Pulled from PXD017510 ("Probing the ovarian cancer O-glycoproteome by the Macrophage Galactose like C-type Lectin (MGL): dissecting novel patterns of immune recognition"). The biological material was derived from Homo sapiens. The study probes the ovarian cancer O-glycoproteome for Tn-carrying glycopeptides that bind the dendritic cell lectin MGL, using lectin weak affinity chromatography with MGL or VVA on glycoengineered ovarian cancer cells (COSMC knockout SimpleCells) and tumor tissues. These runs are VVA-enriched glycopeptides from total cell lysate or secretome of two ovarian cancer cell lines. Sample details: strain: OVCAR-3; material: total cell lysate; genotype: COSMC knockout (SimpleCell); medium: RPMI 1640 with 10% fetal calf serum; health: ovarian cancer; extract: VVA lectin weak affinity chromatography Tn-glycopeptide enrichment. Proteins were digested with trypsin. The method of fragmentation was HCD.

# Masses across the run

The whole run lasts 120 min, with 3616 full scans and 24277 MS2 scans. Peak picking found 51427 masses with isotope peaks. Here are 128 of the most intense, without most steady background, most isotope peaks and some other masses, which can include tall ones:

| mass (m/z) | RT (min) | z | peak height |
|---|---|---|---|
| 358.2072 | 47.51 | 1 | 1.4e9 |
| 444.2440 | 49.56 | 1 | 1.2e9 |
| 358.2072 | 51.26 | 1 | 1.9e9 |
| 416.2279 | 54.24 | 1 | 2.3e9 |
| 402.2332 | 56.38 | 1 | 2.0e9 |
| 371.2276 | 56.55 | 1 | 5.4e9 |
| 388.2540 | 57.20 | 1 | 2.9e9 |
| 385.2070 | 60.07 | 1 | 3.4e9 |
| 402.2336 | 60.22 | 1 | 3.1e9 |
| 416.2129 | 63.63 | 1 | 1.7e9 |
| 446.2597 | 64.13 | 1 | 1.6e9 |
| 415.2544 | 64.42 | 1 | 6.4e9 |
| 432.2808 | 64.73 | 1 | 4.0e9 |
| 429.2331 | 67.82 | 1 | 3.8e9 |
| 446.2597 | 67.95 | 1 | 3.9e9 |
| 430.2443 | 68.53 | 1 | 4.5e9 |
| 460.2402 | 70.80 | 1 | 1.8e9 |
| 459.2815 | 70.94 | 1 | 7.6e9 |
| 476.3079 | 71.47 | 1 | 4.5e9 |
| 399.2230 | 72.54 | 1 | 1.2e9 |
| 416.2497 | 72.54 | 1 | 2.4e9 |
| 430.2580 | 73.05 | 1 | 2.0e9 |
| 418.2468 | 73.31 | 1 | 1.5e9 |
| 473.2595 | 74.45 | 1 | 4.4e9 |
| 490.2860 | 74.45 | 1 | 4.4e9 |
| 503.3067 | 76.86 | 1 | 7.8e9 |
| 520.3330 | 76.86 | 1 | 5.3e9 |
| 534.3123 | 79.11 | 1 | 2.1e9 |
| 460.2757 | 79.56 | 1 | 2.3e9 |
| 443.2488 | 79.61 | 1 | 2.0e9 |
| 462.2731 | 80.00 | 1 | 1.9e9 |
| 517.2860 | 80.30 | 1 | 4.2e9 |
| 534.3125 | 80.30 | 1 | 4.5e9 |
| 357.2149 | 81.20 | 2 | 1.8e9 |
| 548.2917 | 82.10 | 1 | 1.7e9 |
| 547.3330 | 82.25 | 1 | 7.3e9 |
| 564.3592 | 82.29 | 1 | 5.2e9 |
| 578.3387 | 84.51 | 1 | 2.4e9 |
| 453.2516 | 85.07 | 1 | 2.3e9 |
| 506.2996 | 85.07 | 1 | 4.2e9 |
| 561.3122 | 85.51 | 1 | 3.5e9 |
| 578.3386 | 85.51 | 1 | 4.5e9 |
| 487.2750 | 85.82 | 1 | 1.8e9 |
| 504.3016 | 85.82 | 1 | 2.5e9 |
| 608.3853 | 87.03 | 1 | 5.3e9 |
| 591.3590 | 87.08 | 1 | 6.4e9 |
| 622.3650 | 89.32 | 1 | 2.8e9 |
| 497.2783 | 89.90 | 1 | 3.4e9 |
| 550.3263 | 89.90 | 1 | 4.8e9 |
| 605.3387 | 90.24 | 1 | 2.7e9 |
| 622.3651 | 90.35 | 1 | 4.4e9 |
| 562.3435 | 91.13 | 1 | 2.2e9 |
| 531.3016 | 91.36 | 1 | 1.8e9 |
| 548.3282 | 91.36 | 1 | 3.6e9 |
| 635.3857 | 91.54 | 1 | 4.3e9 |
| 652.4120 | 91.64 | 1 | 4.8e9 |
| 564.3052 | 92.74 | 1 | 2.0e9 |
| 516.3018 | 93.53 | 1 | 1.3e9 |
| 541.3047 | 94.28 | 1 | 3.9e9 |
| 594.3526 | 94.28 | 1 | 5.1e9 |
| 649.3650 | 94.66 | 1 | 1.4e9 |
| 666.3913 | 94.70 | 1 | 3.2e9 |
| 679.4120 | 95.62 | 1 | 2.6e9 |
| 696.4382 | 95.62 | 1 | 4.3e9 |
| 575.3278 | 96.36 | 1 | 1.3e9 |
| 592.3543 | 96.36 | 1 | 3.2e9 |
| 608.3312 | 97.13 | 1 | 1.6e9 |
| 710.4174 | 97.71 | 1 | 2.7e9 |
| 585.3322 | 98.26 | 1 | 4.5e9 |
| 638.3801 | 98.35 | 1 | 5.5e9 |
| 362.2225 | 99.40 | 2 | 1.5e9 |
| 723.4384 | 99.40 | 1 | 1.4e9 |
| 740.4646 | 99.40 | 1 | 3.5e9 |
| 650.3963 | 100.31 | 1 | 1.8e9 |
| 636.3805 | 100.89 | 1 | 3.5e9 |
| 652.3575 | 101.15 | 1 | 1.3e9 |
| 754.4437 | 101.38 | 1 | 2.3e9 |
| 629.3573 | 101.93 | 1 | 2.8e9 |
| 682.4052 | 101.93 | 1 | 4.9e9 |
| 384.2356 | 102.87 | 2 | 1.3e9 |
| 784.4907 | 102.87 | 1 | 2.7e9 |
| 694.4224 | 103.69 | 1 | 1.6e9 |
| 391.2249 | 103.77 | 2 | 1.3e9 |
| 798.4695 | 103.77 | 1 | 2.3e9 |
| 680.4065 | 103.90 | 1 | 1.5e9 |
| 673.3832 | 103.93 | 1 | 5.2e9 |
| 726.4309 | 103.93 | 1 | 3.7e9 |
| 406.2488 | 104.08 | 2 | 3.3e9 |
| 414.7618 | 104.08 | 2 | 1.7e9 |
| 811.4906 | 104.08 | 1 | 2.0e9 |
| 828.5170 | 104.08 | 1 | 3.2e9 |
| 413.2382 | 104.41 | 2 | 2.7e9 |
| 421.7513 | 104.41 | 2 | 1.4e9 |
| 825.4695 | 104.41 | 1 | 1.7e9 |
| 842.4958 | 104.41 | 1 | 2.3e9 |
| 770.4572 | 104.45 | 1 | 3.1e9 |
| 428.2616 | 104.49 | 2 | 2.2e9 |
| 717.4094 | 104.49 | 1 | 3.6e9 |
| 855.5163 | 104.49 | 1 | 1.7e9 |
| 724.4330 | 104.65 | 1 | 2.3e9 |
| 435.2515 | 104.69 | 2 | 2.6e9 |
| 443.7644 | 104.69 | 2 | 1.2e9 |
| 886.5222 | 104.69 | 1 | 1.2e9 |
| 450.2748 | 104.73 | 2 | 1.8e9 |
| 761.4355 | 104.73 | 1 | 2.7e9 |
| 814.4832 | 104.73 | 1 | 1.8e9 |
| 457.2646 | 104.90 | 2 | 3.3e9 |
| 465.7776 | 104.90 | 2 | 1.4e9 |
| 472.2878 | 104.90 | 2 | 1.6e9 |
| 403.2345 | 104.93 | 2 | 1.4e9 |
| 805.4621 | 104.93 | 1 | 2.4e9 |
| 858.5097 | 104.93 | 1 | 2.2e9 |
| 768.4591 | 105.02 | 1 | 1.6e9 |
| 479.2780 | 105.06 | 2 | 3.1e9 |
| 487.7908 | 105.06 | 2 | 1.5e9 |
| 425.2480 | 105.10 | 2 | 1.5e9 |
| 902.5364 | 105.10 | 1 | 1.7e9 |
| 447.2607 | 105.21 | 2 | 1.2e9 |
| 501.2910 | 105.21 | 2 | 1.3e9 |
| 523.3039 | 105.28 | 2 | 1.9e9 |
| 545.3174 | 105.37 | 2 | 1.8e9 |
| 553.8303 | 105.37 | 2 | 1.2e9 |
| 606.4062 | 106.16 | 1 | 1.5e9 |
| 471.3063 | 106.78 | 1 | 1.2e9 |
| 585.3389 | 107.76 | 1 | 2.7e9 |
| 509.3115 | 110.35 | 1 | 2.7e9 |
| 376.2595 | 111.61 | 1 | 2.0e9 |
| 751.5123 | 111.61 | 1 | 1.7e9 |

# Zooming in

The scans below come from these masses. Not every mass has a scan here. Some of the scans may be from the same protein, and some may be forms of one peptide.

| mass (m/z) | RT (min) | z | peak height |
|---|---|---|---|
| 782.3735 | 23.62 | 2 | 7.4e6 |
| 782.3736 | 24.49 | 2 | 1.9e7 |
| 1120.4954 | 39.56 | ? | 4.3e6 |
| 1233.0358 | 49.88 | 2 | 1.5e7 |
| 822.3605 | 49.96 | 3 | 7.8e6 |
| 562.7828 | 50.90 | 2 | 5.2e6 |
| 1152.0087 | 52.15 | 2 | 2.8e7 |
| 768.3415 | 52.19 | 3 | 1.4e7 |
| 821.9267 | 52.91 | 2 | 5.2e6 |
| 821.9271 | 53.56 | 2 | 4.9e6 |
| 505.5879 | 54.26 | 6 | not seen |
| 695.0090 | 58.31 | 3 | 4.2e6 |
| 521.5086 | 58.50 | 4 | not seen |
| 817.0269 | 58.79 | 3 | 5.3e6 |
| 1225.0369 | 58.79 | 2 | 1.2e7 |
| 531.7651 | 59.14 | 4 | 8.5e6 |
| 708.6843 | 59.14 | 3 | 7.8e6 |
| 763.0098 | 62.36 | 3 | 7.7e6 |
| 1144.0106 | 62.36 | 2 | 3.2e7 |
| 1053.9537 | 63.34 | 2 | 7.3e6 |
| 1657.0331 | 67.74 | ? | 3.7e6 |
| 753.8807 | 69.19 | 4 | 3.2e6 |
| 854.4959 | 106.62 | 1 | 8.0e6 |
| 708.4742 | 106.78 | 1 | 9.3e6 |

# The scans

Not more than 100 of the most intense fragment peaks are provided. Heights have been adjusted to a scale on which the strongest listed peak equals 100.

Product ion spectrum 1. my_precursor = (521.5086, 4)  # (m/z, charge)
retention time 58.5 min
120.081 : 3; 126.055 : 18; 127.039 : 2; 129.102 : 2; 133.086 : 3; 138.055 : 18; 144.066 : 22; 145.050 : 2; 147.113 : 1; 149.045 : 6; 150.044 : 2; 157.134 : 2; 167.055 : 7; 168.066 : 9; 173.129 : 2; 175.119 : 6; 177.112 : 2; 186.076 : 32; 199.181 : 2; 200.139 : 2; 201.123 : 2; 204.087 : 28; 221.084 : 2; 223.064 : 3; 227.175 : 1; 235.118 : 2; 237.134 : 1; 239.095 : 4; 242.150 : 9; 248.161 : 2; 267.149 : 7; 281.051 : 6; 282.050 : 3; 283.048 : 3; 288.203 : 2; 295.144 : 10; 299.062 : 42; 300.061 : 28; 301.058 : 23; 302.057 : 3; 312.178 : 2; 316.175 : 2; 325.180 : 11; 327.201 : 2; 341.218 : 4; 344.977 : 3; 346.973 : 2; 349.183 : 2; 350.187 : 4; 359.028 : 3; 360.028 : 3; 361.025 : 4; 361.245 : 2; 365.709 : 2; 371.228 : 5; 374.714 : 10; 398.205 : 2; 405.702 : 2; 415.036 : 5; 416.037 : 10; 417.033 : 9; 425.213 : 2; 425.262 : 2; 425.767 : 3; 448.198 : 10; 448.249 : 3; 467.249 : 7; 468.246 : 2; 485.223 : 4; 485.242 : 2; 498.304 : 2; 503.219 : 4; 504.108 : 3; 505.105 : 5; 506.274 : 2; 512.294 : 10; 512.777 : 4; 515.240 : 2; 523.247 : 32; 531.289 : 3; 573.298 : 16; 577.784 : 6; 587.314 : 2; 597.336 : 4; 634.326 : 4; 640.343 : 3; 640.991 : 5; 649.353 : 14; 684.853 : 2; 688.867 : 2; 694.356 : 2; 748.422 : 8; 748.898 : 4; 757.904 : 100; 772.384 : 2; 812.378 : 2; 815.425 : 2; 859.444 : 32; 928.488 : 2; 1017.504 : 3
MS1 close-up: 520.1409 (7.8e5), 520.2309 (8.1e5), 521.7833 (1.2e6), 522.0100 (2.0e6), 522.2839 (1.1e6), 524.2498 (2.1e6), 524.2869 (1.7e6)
Fragment annotation:
- 129.10: y1-H2O
- 138.06: oxonium HexNAc fragment
- 144.07: oxonium HexNAc fragment
- 147.11: y1
- 168.07: oxonium HexNAc-2H2O
- 186.08: oxonium HexNAc-H2O
- 204.09: oxonium HexNAc
- 248.16: y2
- 361.25: y3
- 498.30: y4
- 573.30: Y1(3+)
- 577.78: b10(2+)
- 587.31: b5
- 634.33: b11(2+)
- 684.85: b12(2+)
- 757.90: Y0(2+)
- 859.44: Y1(2+)
- 928.49: y8
- 1017.50: b9
First choice: LTRTDGIMEHITK, carrying O-linked sugar of composition HexNAc2Hex1 (+568.212 Da) at an undetermined site, 90%

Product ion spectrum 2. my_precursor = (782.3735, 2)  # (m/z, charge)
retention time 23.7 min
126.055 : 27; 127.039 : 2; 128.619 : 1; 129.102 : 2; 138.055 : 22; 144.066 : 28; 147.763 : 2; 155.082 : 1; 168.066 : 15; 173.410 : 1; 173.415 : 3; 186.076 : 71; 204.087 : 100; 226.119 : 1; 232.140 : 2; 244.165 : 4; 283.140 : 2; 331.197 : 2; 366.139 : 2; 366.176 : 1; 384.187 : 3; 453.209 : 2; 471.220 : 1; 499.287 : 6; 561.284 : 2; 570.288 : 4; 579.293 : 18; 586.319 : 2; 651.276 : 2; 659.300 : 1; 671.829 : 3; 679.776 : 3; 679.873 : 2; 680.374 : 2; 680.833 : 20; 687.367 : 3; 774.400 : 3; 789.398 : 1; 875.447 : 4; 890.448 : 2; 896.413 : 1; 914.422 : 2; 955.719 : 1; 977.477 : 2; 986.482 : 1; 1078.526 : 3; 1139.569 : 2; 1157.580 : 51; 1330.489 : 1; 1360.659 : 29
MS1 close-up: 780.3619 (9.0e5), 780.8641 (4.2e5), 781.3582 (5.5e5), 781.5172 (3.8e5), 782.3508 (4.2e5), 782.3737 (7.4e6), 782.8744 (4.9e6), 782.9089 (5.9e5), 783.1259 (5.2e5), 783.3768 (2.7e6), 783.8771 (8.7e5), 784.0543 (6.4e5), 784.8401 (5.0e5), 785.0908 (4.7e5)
Fragment annotation:
- 129.10: y1-H2O
- 155.08: b2
- 244.17: y2
- 283.14: b3
- 331.20: y3
- 366.18: b4-H2O
- 384.19: b4
- 453.21: b5-H2O
- 471.22: b5
- 499.29: y5
- 789.40: y6
First choice: GPQTST[+203.0794]S[+203.0794]PASPK, 15% / GPQTS[+203.0794]T[+203.0794]SPASPK, 10% / GPQTS[+203.0794]TS[+203.0794]PASPK, 5% / something else, 70%

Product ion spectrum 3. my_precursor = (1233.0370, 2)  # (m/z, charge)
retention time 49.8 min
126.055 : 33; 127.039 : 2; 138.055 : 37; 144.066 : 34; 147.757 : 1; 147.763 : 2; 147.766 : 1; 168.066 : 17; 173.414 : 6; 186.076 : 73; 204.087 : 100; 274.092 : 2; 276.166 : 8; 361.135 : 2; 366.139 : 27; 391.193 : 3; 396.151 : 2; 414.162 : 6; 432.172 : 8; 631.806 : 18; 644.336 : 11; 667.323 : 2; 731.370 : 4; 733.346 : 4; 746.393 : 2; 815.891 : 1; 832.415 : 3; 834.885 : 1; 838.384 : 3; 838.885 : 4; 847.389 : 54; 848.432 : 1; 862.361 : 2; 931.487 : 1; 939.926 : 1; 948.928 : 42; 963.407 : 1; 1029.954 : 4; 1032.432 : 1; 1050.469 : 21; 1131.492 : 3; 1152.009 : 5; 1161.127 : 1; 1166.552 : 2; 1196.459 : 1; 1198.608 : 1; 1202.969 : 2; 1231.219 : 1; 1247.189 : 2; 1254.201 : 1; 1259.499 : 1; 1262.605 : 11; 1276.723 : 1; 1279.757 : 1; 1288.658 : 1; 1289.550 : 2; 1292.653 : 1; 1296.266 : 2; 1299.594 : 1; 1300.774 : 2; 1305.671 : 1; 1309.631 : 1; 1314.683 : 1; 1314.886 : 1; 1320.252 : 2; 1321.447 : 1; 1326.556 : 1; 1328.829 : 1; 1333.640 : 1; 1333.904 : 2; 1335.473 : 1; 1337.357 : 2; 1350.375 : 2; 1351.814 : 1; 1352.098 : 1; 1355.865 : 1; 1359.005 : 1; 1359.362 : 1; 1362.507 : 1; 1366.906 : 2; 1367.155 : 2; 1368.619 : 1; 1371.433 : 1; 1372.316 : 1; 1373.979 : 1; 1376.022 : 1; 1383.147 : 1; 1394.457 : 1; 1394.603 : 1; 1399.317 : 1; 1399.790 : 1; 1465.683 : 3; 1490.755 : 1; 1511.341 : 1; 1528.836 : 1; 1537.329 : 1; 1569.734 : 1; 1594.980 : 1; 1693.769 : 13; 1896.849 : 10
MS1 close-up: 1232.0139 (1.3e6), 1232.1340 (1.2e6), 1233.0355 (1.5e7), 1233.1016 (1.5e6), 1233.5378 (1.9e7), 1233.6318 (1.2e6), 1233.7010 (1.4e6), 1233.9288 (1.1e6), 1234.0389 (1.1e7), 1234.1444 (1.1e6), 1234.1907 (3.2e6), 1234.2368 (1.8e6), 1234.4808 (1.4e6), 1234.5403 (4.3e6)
Fragment annotation:
- 138.06: oxonium HexNAc fragment
- 144.07: oxonium HexNAc fragment
- 168.07: oxonium HexNAc-2H2O
- 186.08: oxonium HexNAc-H2O
- 204.09: oxonium HexNAc
- 276.17: y2
- 361.14: b4
- 366.14: oxonium HexHexNAc
- 391.19: y3
- 414.16: b5-H2O
- 432.17: b5
- 631.81: y12(2+)
- 644.34: y6
- 667.32: y13(2+)
- 731.37: y7
- 832.42: y8
- 847.39: Y0(2+)
- 862.36: b9
- 931.49: y9
- 948.93: Y1(2+)
- 963.41: b10
- 1032.43: b11-H2O
- 1198.61: y12-CH4SO
- 1262.61: y12
- 1333.64: y13
- 1693.77: Y0
- 1896.85: Y1
First choice: GSDTAPSM[+15.9949]VTSPGVDTR, carrying O-linked sugar of composition HexNAc3Hex1 (+771.291 Da) at an undetermined site, 90%

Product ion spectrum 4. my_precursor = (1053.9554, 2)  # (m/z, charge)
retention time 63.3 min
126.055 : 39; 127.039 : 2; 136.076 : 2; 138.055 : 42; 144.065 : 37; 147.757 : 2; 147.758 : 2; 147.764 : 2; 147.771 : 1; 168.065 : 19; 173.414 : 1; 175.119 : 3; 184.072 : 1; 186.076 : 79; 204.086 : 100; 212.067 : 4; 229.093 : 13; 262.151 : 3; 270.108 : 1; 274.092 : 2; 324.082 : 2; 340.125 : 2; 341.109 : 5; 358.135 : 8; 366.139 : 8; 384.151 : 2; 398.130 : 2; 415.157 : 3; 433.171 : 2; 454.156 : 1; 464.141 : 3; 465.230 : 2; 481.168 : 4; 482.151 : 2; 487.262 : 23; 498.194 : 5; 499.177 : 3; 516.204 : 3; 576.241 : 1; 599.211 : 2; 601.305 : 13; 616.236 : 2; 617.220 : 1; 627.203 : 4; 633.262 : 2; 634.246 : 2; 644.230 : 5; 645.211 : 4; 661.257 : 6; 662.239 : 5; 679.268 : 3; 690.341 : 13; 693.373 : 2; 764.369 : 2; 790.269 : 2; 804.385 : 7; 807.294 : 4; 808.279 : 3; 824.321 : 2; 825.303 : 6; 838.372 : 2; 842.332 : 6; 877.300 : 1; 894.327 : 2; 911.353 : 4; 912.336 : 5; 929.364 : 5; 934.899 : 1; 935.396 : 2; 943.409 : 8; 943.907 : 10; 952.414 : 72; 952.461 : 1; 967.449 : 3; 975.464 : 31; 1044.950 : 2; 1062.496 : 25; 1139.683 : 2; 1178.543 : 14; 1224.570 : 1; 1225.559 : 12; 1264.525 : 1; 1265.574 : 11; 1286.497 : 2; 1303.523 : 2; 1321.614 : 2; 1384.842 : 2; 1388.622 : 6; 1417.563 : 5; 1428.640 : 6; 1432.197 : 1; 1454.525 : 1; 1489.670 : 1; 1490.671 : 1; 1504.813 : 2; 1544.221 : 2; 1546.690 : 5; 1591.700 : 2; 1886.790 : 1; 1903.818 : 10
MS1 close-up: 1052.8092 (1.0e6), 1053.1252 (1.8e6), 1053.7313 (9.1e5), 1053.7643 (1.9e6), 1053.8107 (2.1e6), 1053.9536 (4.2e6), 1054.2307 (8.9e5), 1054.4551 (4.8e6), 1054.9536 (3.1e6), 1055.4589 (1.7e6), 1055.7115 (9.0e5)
Fragment annotation:
- 136.08: imm Y
- 175.12: y1
- 212.07: b2-NH3
- 229.09: b2
- 340.13: b3-H2O
- 341.11: b3-NH3
- 358.14: b3
- 398.13: b4-NH3
- 415.16: b4
- 465.23: y2
- 498.19: b5-H2O
- 499.18: b5-NH3
- 516.20: b5
- 661.26: b6-H2O
- 662.24: b6-NH3
- 679.27: b6
- 690.34: y4
- 804.39: y5
- 824.32: b7-H2O
- 825.30: b7-NH3
- 838.37: y12-NH3(2+)
- 842.33: b7
- 911.35: b8-H2O
- 912.34: b8-NH3
- 929.36: b8
- 967.45: y6
- 1044.95: p-H2O(2+)
- 1178.54: y8
- 1265.57: y9
- 1286.50: b11-NH3
- 1303.52: b11
- 1417.56: b12
- 1428.64: y10
- 1591.70: y11
First choice: NNEGTYYSPNYNPQS[+203.0794]R, 80% / NNEGTYYSPNYN[+203.0794]PQSR, 5% / something else, 15%

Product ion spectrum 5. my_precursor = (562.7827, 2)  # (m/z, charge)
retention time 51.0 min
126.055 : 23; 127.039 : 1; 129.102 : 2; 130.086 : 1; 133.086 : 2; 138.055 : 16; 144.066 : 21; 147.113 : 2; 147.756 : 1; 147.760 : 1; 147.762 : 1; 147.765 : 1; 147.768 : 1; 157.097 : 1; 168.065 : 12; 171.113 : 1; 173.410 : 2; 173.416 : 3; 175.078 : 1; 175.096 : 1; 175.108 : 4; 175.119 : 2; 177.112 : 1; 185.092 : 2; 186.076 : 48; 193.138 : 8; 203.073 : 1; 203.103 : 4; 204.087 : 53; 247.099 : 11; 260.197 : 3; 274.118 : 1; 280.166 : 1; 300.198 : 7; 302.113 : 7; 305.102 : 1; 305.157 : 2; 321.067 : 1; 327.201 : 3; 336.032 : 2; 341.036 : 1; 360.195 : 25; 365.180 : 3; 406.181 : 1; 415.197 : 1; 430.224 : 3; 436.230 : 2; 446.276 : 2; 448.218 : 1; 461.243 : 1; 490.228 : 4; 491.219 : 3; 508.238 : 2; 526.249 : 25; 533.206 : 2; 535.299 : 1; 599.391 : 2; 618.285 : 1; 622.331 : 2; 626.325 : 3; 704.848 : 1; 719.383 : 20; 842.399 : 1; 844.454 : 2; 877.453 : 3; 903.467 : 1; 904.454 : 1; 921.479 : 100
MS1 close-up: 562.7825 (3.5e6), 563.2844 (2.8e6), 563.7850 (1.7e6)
Fragment annotation:
- 138.06: oxonium HexNAc fragment
- 144.07: oxonium HexNAc fragment
- 168.07: oxonium HexNAc-2H2O
- 175.11: a2
- 175.12: y1
- 185.09: b2-H2O
- 186.08: oxonium HexNAc-H2O
- 203.10: b2
- 204.09: oxonium HexNAc
- 360.20: y6(2+)
- 436.23: y3
- 448.22: SVFN internal
- 461.24: Y0(2+)
- 535.30: y4
- 622.33: y5
- 719.38: y6
- 921.48: Y0
First choice: TTPSVFNR and O-linked sugar of composition HexNAc1 (+203.079 Da), position not fixed by the fragments, 90%

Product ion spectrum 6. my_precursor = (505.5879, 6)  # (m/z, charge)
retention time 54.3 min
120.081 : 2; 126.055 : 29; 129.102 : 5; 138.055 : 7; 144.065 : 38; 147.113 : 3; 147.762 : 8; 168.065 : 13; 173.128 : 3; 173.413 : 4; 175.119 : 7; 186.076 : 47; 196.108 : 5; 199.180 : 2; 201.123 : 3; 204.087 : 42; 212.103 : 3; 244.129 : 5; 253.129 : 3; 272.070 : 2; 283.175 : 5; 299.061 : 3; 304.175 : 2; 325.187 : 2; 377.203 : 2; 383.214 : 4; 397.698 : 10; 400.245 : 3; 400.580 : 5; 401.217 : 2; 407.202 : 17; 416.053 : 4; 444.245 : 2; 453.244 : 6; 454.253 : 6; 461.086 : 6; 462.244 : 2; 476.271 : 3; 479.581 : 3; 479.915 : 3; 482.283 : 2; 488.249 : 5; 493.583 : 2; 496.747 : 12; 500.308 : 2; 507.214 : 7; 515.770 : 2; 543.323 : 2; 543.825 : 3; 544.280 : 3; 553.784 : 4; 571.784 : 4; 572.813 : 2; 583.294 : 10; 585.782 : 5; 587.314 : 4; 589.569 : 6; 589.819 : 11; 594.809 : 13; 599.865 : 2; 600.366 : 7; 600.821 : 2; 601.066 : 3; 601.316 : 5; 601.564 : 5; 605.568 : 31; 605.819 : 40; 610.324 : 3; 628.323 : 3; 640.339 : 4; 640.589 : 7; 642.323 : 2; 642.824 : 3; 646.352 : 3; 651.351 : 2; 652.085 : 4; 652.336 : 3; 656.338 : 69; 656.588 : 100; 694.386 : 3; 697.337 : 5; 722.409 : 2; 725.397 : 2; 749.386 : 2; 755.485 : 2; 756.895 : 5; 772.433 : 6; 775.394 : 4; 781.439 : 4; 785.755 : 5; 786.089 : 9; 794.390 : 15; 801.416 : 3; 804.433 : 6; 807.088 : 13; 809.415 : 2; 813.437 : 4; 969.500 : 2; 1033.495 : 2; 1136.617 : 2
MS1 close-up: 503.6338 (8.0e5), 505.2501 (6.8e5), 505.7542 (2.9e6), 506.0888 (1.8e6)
Fragment annotation:
- 138.06: oxonium HexNAc fragment
- 144.07: oxonium HexNAc fragment
- 168.07: oxonium HexNAc-2H2O
- 175.12: y1
- 186.08: oxonium HexNAc-H2O
- 204.09: oxonium HexNAc
- 212.10: PN internal
- 325.19: IPN internal
- 383.21: y3
- 397.70: y7(2+)
- 454.25: y4
- 583.29: y5
- 585.78: b10(2+)
- 587.31: b5
- 605.57: Y0(4+)
- 605.82: Y0(4+) M+1
- 642.32: b11(2+)
- 642.82: b11(2+) M+1
- 656.34: Y1(4+)
- 656.59: Y1(4+) M+1
- 697.34: y6
- 756.90: b13(2+)
- 794.39: y7
- 804.43: b14-H2O(2+)
- 807.09: Y0(3+)
- 813.44: b14(2+)
- 969.50: b9-CH4SO
- 1033.50: b9
- 1136.62: y10
First choice: LTRTDGIM[+15.9949]EHITKIPNEAAHR plus O-linked sugar of composition HexNAc3 (+609.238 Da), site not determined, 90%

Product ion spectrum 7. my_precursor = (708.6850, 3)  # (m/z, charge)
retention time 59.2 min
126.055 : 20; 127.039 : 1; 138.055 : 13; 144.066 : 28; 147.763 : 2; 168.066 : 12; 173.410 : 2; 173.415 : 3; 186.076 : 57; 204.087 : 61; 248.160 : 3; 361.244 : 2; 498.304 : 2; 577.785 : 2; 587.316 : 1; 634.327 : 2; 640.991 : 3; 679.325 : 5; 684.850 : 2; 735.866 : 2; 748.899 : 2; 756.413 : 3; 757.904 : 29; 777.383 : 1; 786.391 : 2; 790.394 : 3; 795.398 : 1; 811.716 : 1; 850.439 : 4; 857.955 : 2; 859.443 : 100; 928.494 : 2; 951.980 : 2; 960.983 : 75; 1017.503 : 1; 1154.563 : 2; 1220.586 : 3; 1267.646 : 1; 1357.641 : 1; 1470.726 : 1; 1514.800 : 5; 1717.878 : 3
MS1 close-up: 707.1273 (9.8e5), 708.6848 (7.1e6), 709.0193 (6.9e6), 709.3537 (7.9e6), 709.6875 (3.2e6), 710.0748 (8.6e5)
Fragment annotation:
- 138.06: oxonium HexNAc fragment
- 144.07: oxonium HexNAc fragment
- 168.07: oxonium HexNAc-2H2O
- 186.08: oxonium HexNAc-H2O
- 204.09: oxonium HexNAc
- 248.16: y2
- 361.24: y3
- 498.30: y4
- 577.79: b10(2+)
- 587.32: b5
- 634.33: b11(2+)
- 684.85: b12(2+)
- 757.90: Y0(2+)
- 859.44: Y1(2+)
- 928.49: y8
- 1017.50: b9
- 1154.56: b10
- 1267.65: b11
- 1514.80: Y0
- 1717.88: Y1
First choice: LTRTDGIMEHITK with O-linked sugar of composition HexNAc3 (+609.238 Da); the site is not settled, 90%

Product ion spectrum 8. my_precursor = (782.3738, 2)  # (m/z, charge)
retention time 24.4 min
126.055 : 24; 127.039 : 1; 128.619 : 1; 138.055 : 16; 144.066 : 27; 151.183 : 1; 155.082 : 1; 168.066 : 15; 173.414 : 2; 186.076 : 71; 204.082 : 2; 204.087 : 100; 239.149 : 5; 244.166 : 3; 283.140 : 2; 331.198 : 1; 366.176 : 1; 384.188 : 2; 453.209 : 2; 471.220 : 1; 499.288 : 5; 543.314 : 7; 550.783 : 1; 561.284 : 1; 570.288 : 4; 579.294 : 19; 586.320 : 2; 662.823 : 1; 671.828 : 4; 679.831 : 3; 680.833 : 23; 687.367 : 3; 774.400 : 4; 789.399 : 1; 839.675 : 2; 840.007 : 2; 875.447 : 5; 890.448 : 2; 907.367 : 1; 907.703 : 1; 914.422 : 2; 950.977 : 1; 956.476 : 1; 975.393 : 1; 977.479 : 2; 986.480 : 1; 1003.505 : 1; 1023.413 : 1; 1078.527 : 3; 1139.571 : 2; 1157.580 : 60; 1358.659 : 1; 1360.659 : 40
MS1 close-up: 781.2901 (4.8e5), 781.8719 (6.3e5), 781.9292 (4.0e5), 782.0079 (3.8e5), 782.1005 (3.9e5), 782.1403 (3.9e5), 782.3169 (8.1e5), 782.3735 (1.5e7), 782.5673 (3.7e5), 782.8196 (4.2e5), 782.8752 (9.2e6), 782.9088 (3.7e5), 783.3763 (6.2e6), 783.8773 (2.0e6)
Fragment annotation:
- 138.06: oxonium HexNAc fragment
- 144.07: oxonium HexNAc fragment
- 155.08: b2
- 168.07: oxonium HexNAc-2H2O
- 186.08: oxonium HexNAc-H2O
- 204.09: oxonium HexNAc
- 244.17: y2
- 283.14: b3
- 331.20: y3
- 366.18: b4-H2O
- 384.19: b4
- 453.21: b5-H2O
- 471.22: b5
- 499.29: y5
- 550.78: y11(2+)
- 579.29: Y0(2+)
- 586.32: y6
- 680.83: Y1(2+)
- 687.37: y7
- 774.40: y8
- 875.45: y9
- 914.42: b10
- 986.48: y10-NH3
- 1003.51: y10
- 1157.58: Y0
- 1360.66: Y1
First choice: GPQTSTSPASPK, carrying O-linked sugar of composition HexNAc2 (+406.159 Da) at an undetermined site, 90%

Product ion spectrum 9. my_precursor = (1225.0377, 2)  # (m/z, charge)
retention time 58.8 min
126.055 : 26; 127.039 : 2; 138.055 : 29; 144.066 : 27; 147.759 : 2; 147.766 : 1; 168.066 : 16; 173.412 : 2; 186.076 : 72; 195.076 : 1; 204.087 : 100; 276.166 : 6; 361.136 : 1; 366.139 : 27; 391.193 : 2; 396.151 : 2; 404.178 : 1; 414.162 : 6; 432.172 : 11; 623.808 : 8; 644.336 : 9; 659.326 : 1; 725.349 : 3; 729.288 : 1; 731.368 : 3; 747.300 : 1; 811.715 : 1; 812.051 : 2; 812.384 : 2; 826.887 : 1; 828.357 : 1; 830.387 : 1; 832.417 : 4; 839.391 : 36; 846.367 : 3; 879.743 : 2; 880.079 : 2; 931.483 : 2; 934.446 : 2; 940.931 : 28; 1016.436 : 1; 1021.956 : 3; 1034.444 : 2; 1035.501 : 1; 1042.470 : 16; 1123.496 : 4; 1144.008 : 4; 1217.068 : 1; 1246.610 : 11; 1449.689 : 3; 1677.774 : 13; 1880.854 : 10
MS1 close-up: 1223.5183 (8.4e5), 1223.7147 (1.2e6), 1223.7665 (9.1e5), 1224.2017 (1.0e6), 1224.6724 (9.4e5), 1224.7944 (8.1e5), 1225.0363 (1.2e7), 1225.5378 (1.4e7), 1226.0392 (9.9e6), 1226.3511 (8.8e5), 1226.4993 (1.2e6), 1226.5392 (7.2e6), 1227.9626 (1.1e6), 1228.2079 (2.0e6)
Fragment annotation:
- 138.06: oxonium HexNAc fragment
- 144.07: oxonium HexNAc fragment
- 168.07: oxonium HexNAc-2H2O
- 186.08: oxonium HexNAc-H2O
- 204.09: oxonium HexNAc
- 276.17: y2
- 361.14: b4
- 366.14: oxonium HexHexNAc
- 391.19: y3
- 404.18: a5
- 414.16: b5-H2O
- 432.17: b5
- 623.81: y12(2+)
- 644.34: y6
- 659.33: y13(2+)
- 729.29: b8-H2O
- 731.37: y7
- 747.30: b8
- 828.36: b9-H2O
- 832.42: y8
- 839.39: Y0(2+)
- 846.37: b9
- 931.48: y9
- 940.93: Y1(2+)
- 1016.44: b11-H2O
- 1034.44: b11
- 1246.61: y12
- 1677.77: Y0
- 1880.85: Y1
First choice: GSDTAPSMVTSPGVDTR plus O-linked sugar of composition HexNAc3Hex1 (+771.291 Da), site not determined, 90%

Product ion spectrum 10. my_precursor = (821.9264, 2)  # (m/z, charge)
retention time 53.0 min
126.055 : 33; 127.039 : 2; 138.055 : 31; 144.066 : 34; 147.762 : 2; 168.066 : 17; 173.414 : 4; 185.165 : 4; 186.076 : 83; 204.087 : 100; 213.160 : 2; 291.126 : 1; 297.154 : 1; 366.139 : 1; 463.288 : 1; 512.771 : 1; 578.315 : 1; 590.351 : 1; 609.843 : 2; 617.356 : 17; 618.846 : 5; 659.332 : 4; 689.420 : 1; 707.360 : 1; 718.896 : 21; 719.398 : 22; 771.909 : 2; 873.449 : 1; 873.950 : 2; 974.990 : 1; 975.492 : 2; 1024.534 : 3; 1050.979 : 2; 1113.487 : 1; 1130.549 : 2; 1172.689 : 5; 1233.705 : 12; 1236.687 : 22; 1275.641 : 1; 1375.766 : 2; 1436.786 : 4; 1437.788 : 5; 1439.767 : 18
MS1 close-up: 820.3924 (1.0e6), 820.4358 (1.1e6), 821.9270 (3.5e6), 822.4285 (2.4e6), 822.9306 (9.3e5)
Fragment annotation:
- 185.17: a2
- 213.16: b2
- 590.35: y6
- 689.42: y7
First choice: LVT[+203.0794]S[+203.0794]M[+15.9949]VTSLAAK, 35% / something else, 65%

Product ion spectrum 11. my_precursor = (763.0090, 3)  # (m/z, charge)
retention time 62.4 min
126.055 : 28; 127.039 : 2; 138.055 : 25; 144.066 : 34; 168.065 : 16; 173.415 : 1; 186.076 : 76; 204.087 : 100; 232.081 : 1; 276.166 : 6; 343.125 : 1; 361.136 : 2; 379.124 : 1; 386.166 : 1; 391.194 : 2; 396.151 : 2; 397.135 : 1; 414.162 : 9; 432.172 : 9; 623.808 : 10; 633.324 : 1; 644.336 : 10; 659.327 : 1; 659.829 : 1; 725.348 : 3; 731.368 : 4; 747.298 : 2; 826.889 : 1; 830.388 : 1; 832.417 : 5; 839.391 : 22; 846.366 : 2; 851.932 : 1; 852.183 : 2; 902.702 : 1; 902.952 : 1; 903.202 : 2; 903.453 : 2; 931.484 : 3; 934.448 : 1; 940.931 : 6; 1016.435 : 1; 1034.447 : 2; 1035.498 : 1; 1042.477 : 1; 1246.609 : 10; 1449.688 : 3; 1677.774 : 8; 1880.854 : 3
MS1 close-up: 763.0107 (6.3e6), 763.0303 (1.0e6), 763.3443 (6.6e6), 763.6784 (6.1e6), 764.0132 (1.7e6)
Fragment annotation:
- 138.06: oxonium HexNAc fragment
- 144.07: oxonium HexNAc fragment
- 168.07: oxonium HexNAc-2H2O
- 186.08: oxonium HexNAc-H2O
- 204.09: oxonium HexNAc
- 276.17: y2
- 343.13: b4-H2O
- 361.14: b4
- 391.19: y3
- 414.16: b5-H2O
- 432.17: b5
- 623.81: y12(2+)
- 644.34: y6
- 659.33: y13(2+)
- 659.83: y13(2+) M+1
- 731.37: y7
- 747.30: b8
- 832.42: y8
- 839.39: Y0(2+)
- 846.37: b9
- 931.48: y9
- 940.93: Y1(2+)
- 1016.44: b11-H2O
- 1034.45: b11
- 1246.61: y12
- 1677.77: Y0
- 1880.85: Y1
First choice: GSDTAPSMVTSPGVDTR and O-linked sugar of composition HexNAc3 (+609.238 Da), position not fixed by the fragments, 90%

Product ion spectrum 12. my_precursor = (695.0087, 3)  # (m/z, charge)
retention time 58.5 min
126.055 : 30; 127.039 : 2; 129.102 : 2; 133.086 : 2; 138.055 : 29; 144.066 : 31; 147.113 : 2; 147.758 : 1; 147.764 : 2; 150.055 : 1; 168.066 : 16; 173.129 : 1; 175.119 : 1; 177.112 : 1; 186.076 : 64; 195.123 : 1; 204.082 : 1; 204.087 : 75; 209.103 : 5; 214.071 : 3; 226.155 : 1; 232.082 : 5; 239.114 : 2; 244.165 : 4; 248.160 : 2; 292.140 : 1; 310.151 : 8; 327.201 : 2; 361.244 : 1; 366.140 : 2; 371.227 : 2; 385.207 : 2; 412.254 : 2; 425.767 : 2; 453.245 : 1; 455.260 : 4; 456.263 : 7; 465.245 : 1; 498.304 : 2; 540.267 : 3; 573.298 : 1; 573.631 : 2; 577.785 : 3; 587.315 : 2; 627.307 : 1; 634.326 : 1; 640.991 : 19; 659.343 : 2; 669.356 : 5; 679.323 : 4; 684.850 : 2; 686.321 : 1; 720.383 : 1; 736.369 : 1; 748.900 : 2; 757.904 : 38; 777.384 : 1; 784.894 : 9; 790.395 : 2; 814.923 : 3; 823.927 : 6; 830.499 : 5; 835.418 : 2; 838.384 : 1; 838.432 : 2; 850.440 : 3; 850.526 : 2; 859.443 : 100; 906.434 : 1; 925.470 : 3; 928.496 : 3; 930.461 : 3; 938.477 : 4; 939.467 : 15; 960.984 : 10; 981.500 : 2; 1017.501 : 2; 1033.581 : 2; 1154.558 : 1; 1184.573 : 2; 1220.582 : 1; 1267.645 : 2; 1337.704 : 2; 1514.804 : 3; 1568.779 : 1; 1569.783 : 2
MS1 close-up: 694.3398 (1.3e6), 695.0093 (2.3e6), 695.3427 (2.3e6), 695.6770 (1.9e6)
Fragment annotation:
- 129.10: y1-H2O
- 138.06: oxonium HexNAc fragment
- 144.07: oxonium HexNAc fragment
- 147.11: y1
- 168.07: oxonium HexNAc-2H2O
- 186.08: oxonium HexNAc-H2O
- 204.09: oxonium HexNAc
- 248.16: y2
- 361.24: y3
- 366.14: oxonium HexHexNAc
- 455.26: b4-NH3
- 498.30: y4
- 573.30: Y1(3+)
- 573.63: Y1(3+) M+1
- 577.79: b10(2+)
- 587.32: b5
- 627.31: b6-NH3
- 634.33: b11(2+)
- 684.85: b12(2+)
- 757.90: Y0(2+)
- 859.44: Y1(2+)
- 928.50: y8
- 1017.50: b9
- 1154.56: b10
- 1267.65: b11
- 1514.80: Y0
First choice: LTRTDGIMEHITK with O-linked sugar of composition HexNAc2Hex1 (+568.212 Da); the site is not settled, 90%

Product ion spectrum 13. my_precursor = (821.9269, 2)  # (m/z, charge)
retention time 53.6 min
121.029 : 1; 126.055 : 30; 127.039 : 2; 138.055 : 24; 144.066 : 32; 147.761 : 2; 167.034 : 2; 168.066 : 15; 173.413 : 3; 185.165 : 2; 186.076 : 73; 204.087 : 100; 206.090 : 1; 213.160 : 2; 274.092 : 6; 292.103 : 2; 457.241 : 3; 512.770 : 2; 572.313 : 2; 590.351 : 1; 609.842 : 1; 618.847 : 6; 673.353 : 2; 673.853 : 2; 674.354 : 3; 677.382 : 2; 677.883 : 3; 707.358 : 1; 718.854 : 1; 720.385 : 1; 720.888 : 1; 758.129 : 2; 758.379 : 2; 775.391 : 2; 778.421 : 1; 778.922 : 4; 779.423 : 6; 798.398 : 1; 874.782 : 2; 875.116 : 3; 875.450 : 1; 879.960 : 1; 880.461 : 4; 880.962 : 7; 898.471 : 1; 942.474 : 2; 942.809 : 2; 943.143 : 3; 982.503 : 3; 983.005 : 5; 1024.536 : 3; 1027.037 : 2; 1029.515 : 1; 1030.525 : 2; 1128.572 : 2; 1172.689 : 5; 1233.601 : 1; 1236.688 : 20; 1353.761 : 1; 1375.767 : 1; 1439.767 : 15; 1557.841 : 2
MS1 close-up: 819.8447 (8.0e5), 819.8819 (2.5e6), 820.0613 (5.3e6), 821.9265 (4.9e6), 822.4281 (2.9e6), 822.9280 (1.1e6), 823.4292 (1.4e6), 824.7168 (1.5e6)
Fragment annotation: no ion series assigned
First choice: no confident match

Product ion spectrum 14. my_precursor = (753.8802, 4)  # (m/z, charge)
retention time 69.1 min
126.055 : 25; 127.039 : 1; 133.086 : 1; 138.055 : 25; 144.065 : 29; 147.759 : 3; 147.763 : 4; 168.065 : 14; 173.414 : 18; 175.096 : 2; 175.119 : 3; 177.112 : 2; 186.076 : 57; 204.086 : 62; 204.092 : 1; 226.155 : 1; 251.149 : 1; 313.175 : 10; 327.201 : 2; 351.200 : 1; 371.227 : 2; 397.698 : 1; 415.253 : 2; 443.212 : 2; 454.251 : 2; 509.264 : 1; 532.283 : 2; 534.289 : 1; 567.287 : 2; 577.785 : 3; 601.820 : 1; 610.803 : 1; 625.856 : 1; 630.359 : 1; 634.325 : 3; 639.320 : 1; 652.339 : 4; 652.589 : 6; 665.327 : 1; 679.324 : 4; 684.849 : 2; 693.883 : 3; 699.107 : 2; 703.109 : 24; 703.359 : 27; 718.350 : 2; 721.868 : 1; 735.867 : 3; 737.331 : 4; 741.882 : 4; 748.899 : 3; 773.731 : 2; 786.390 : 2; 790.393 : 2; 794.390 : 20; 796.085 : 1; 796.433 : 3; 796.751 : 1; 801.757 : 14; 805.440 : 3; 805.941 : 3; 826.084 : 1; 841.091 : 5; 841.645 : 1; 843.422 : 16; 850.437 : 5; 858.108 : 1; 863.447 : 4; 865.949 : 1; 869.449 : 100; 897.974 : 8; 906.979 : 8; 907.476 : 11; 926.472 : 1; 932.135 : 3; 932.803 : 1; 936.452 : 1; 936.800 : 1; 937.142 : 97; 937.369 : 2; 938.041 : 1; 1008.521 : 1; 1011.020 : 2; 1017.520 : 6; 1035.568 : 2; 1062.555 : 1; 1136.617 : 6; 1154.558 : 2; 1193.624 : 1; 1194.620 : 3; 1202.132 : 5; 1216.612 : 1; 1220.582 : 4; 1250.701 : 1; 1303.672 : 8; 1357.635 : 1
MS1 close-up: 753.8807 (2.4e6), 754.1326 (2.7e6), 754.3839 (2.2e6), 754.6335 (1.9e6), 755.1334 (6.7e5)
Fragment annotation:
- 138.06: oxonium HexNAc fragment
- 144.07: oxonium HexNAc fragment
- 168.07: oxonium HexNAc-2H2O
- 175.12: y1
- 186.08: oxonium HexNAc-H2O
- 204.09: oxonium HexNAc
- 251.15: HI internal
- 397.70: y7(2+)
- 454.25: y4
- 577.79: b10(2+)
- 634.33: b11(2+)
- 652.34: Y1(4+)
- 652.59: Y1(4+) M+1
- 679.32: y6-H2O
- 684.85: b12(2+)
- 693.88: y12(2+)
- 748.90: b13(2+)
- 794.39: y7
- 796.43: b14-H2O(2+)
- 801.76: Y0(3+)
- 805.44: b14(2+)
- 805.94: b14(2+) M+1
- 869.45: Y1(3+)
- 907.48: y8
- 1011.02: b18(2+)
- 1035.57: y9
- 1136.62: y10
- 1154.56: b10
- 1202.13: Y0(2+)
- 1303.67: Y1(2+)
First choice: LTRTDGIMEHITKIPNEAAHR plus O-linked sugar of composition HexNAc3 (+609.238 Da), site not determined, 90%

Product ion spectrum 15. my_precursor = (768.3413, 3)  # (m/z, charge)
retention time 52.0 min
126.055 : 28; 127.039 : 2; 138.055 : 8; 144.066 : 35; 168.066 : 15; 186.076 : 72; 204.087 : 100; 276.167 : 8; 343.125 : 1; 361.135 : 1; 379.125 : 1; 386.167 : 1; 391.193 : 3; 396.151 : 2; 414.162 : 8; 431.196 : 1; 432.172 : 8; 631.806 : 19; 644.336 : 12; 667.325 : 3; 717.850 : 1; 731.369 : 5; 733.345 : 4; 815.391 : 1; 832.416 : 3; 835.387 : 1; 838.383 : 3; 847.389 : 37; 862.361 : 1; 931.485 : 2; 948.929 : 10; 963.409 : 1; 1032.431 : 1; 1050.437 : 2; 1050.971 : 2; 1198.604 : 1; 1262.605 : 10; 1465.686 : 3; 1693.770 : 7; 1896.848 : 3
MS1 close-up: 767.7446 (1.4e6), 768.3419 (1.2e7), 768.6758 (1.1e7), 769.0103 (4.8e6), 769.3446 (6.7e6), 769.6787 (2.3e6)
Fragment annotation:
- 138.06: oxonium HexNAc fragment
- 144.07: oxonium HexNAc fragment
- 168.07: oxonium HexNAc-2H2O
- 186.08: oxonium HexNAc-H2O
- 204.09: oxonium HexNAc
- 276.17: y2
- 343.13: b4-H2O
- 361.14: b4
- 391.19: y3
- 414.16: b5-H2O
- 431.20: PSM[+15.9949]V internal
- 432.17: b5
- 631.81: y12(2+)
- 644.34: y6
- 667.33: y13(2+)
- 717.85: y14(2+)
- 731.37: y7
- 815.39: y8-NH3
- 832.42: y8
- 847.39: Y0(2+)
- 862.36: b9
- 931.49: y9
- 948.93: Y1(2+)
- 963.41: b10
- 1032.43: b11-H2O
- 1050.44: b11
- 1198.60: y12-CH4SO
- 1262.61: y12
- 1693.77: Y0
- 1896.85: Y1
First choice: GSDTAPSM[+15.9949]VTSPGVDTR, carrying O-linked sugar of composition HexNAc3 (+609.238 Da) at an undetermined site, 90%

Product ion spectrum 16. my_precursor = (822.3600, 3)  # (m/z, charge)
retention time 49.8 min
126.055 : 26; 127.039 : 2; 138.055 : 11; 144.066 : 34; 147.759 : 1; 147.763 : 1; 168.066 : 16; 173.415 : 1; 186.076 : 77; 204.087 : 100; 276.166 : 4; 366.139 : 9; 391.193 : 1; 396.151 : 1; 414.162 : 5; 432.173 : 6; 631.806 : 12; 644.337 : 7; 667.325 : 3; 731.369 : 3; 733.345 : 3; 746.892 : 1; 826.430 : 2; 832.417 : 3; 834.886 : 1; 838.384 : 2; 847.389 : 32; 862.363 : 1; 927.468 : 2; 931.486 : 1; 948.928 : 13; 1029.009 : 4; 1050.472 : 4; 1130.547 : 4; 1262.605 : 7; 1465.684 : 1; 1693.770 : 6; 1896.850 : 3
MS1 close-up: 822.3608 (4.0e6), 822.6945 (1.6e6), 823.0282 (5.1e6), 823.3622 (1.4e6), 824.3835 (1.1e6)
Fragment annotation:
- 138.06: oxonium HexNAc fragment
- 144.07: oxonium HexNAc fragment
- 168.07: oxonium HexNAc-2H2O
- 186.08: oxonium HexNAc-H2O
- 204.09: oxonium HexNAc
- 276.17: y2
- 366.14: oxonium HexHexNAc
- 391.19: y3
- 414.16: b5-H2O
- 432.17: b5
- 631.81: y12(2+)
- 644.34: y6
- 667.33: y13(2+)
- 731.37: y7
- 832.42: y8
- 847.39: Y0(2+)
- 862.36: b9
- 931.49: y9
- 948.93: Y1(2+)
- 1262.61: y12
- 1693.77: Y0
- 1896.85: Y1
First choice: GSDTAPSM[+15.9949]VTSPGVDTR plus O-linked sugar of composition HexNAc3Hex1 (+771.291 Da), site not determined, 90%

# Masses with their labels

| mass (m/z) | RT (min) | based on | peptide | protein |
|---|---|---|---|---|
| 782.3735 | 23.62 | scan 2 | GPQTST[+203.0794]S[+203.0794]PASPK (only a guess) | MUC16, if the peptide is right |
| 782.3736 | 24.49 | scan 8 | GPQTSTSPASPK, carrying O-linked sugar of composition HexNAc2 (+406.159 Da) at an undetermined site | MUC16 |
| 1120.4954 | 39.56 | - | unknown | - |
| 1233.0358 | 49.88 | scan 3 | GSDTAPSM[+15.9949]VTSPGVDTR, carrying O-linked sugar of composition HexNAc3Hex1 (+771.291 Da) at an undetermined site | MUC16 |
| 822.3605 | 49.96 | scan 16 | GSDTAPSM[+15.9949]VTSPGVDTR, carrying O-linked sugar of composition HexNAc3Hex1 (+771.291 Da) at an undetermined site | MUC16 |
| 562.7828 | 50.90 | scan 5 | TTPSVFNR with O-linked sugar of composition HexNAc1 (+203.079 Da) (unlocalised) | MUC16 |
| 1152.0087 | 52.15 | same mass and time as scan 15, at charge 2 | GSDTAPSM[+15.9949]VTSPGVDTR with O-linked sugar of composition HexNAc3 (+609.238 Da) (unlocalised) | MUC16 |
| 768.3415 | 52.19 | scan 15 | GSDTAPSM[+15.9949]VTSPGVDTR and O-linked sugar of composition HexNAc3 (+609.238 Da), position not fixed by the fragments | MUC16 |
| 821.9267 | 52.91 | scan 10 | LVT[+203.0794]S[+203.0794]M[+15.9949]VTSLAAK (only a guess) | MUC16, if the peptide is right |
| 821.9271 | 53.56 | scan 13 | unknown | - |
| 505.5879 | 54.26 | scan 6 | LTRTDGIM[+15.9949]EHITKIPNEAAHR + O-linked sugar of composition HexNAc3 (+609.238 Da) (site open) | MUC16 |
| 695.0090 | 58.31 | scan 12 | LTRTDGIMEHITK with O-linked sugar of composition HexNAc2Hex1 (+568.212 Da) (unlocalised) | MUC16 |
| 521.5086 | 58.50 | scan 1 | LTRTDGIMEHITK and O-linked sugar of composition HexNAc2Hex1 (+568.212 Da), position not fixed by the fragments | MUC16 |
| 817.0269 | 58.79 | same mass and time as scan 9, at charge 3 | GSDTAPSMVTSPGVDTR + O-linked sugar of composition HexNAc3Hex1 (+771.291 Da) (site open) | MUC16 |
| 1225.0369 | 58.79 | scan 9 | GSDTAPSMVTSPGVDTR plus O-linked sugar of composition HexNAc3Hex1 (+771.291 Da), site not determined | MUC16 |
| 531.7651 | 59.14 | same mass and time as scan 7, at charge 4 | LTRTDGIMEHITK and O-linked sugar of composition HexNAc3 (+609.238 Da), position not fixed by the fragments | MUC16 |
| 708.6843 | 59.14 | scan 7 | LTRTDGIMEHITK with O-linked sugar of composition HexNAc3 (+609.238 Da) (unlocalised) | MUC16 |
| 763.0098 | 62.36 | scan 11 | GSDTAPSMVTSPGVDTR plus O-linked sugar of composition HexNAc3 (+609.238 Da), site not determined | MUC16 |
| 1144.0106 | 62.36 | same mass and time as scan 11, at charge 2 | GSDTAPSMVTSPGVDTR plus O-linked sugar of composition HexNAc3 (+609.238 Da), site not determined | MUC16 |
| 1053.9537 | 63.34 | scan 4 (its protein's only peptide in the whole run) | NNEGTYYSPNYNPQS[+203.0794]R (site uncertain) | CP (rests on one peptide) |
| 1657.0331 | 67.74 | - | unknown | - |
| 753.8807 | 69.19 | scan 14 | LTRTDGIMEHITKIPNEAAHR with O-linked sugar of composition HexNAc3 (+609.238 Da); the site is not settled | MUC16 |
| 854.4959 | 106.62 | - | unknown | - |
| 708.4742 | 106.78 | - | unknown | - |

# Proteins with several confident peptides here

- Scans 1, 3, 5, 6, 7, 8, 9, 11, 12, 14, 15 and 16: 5 peptides of Mucin-16 (MUC16, Q8WXI7). These scans cover residues 10423-10443, 10451-10462, 10556-10563 and 11599-11615 of its 14507 residues. Scans 2 and 10 may belong here too.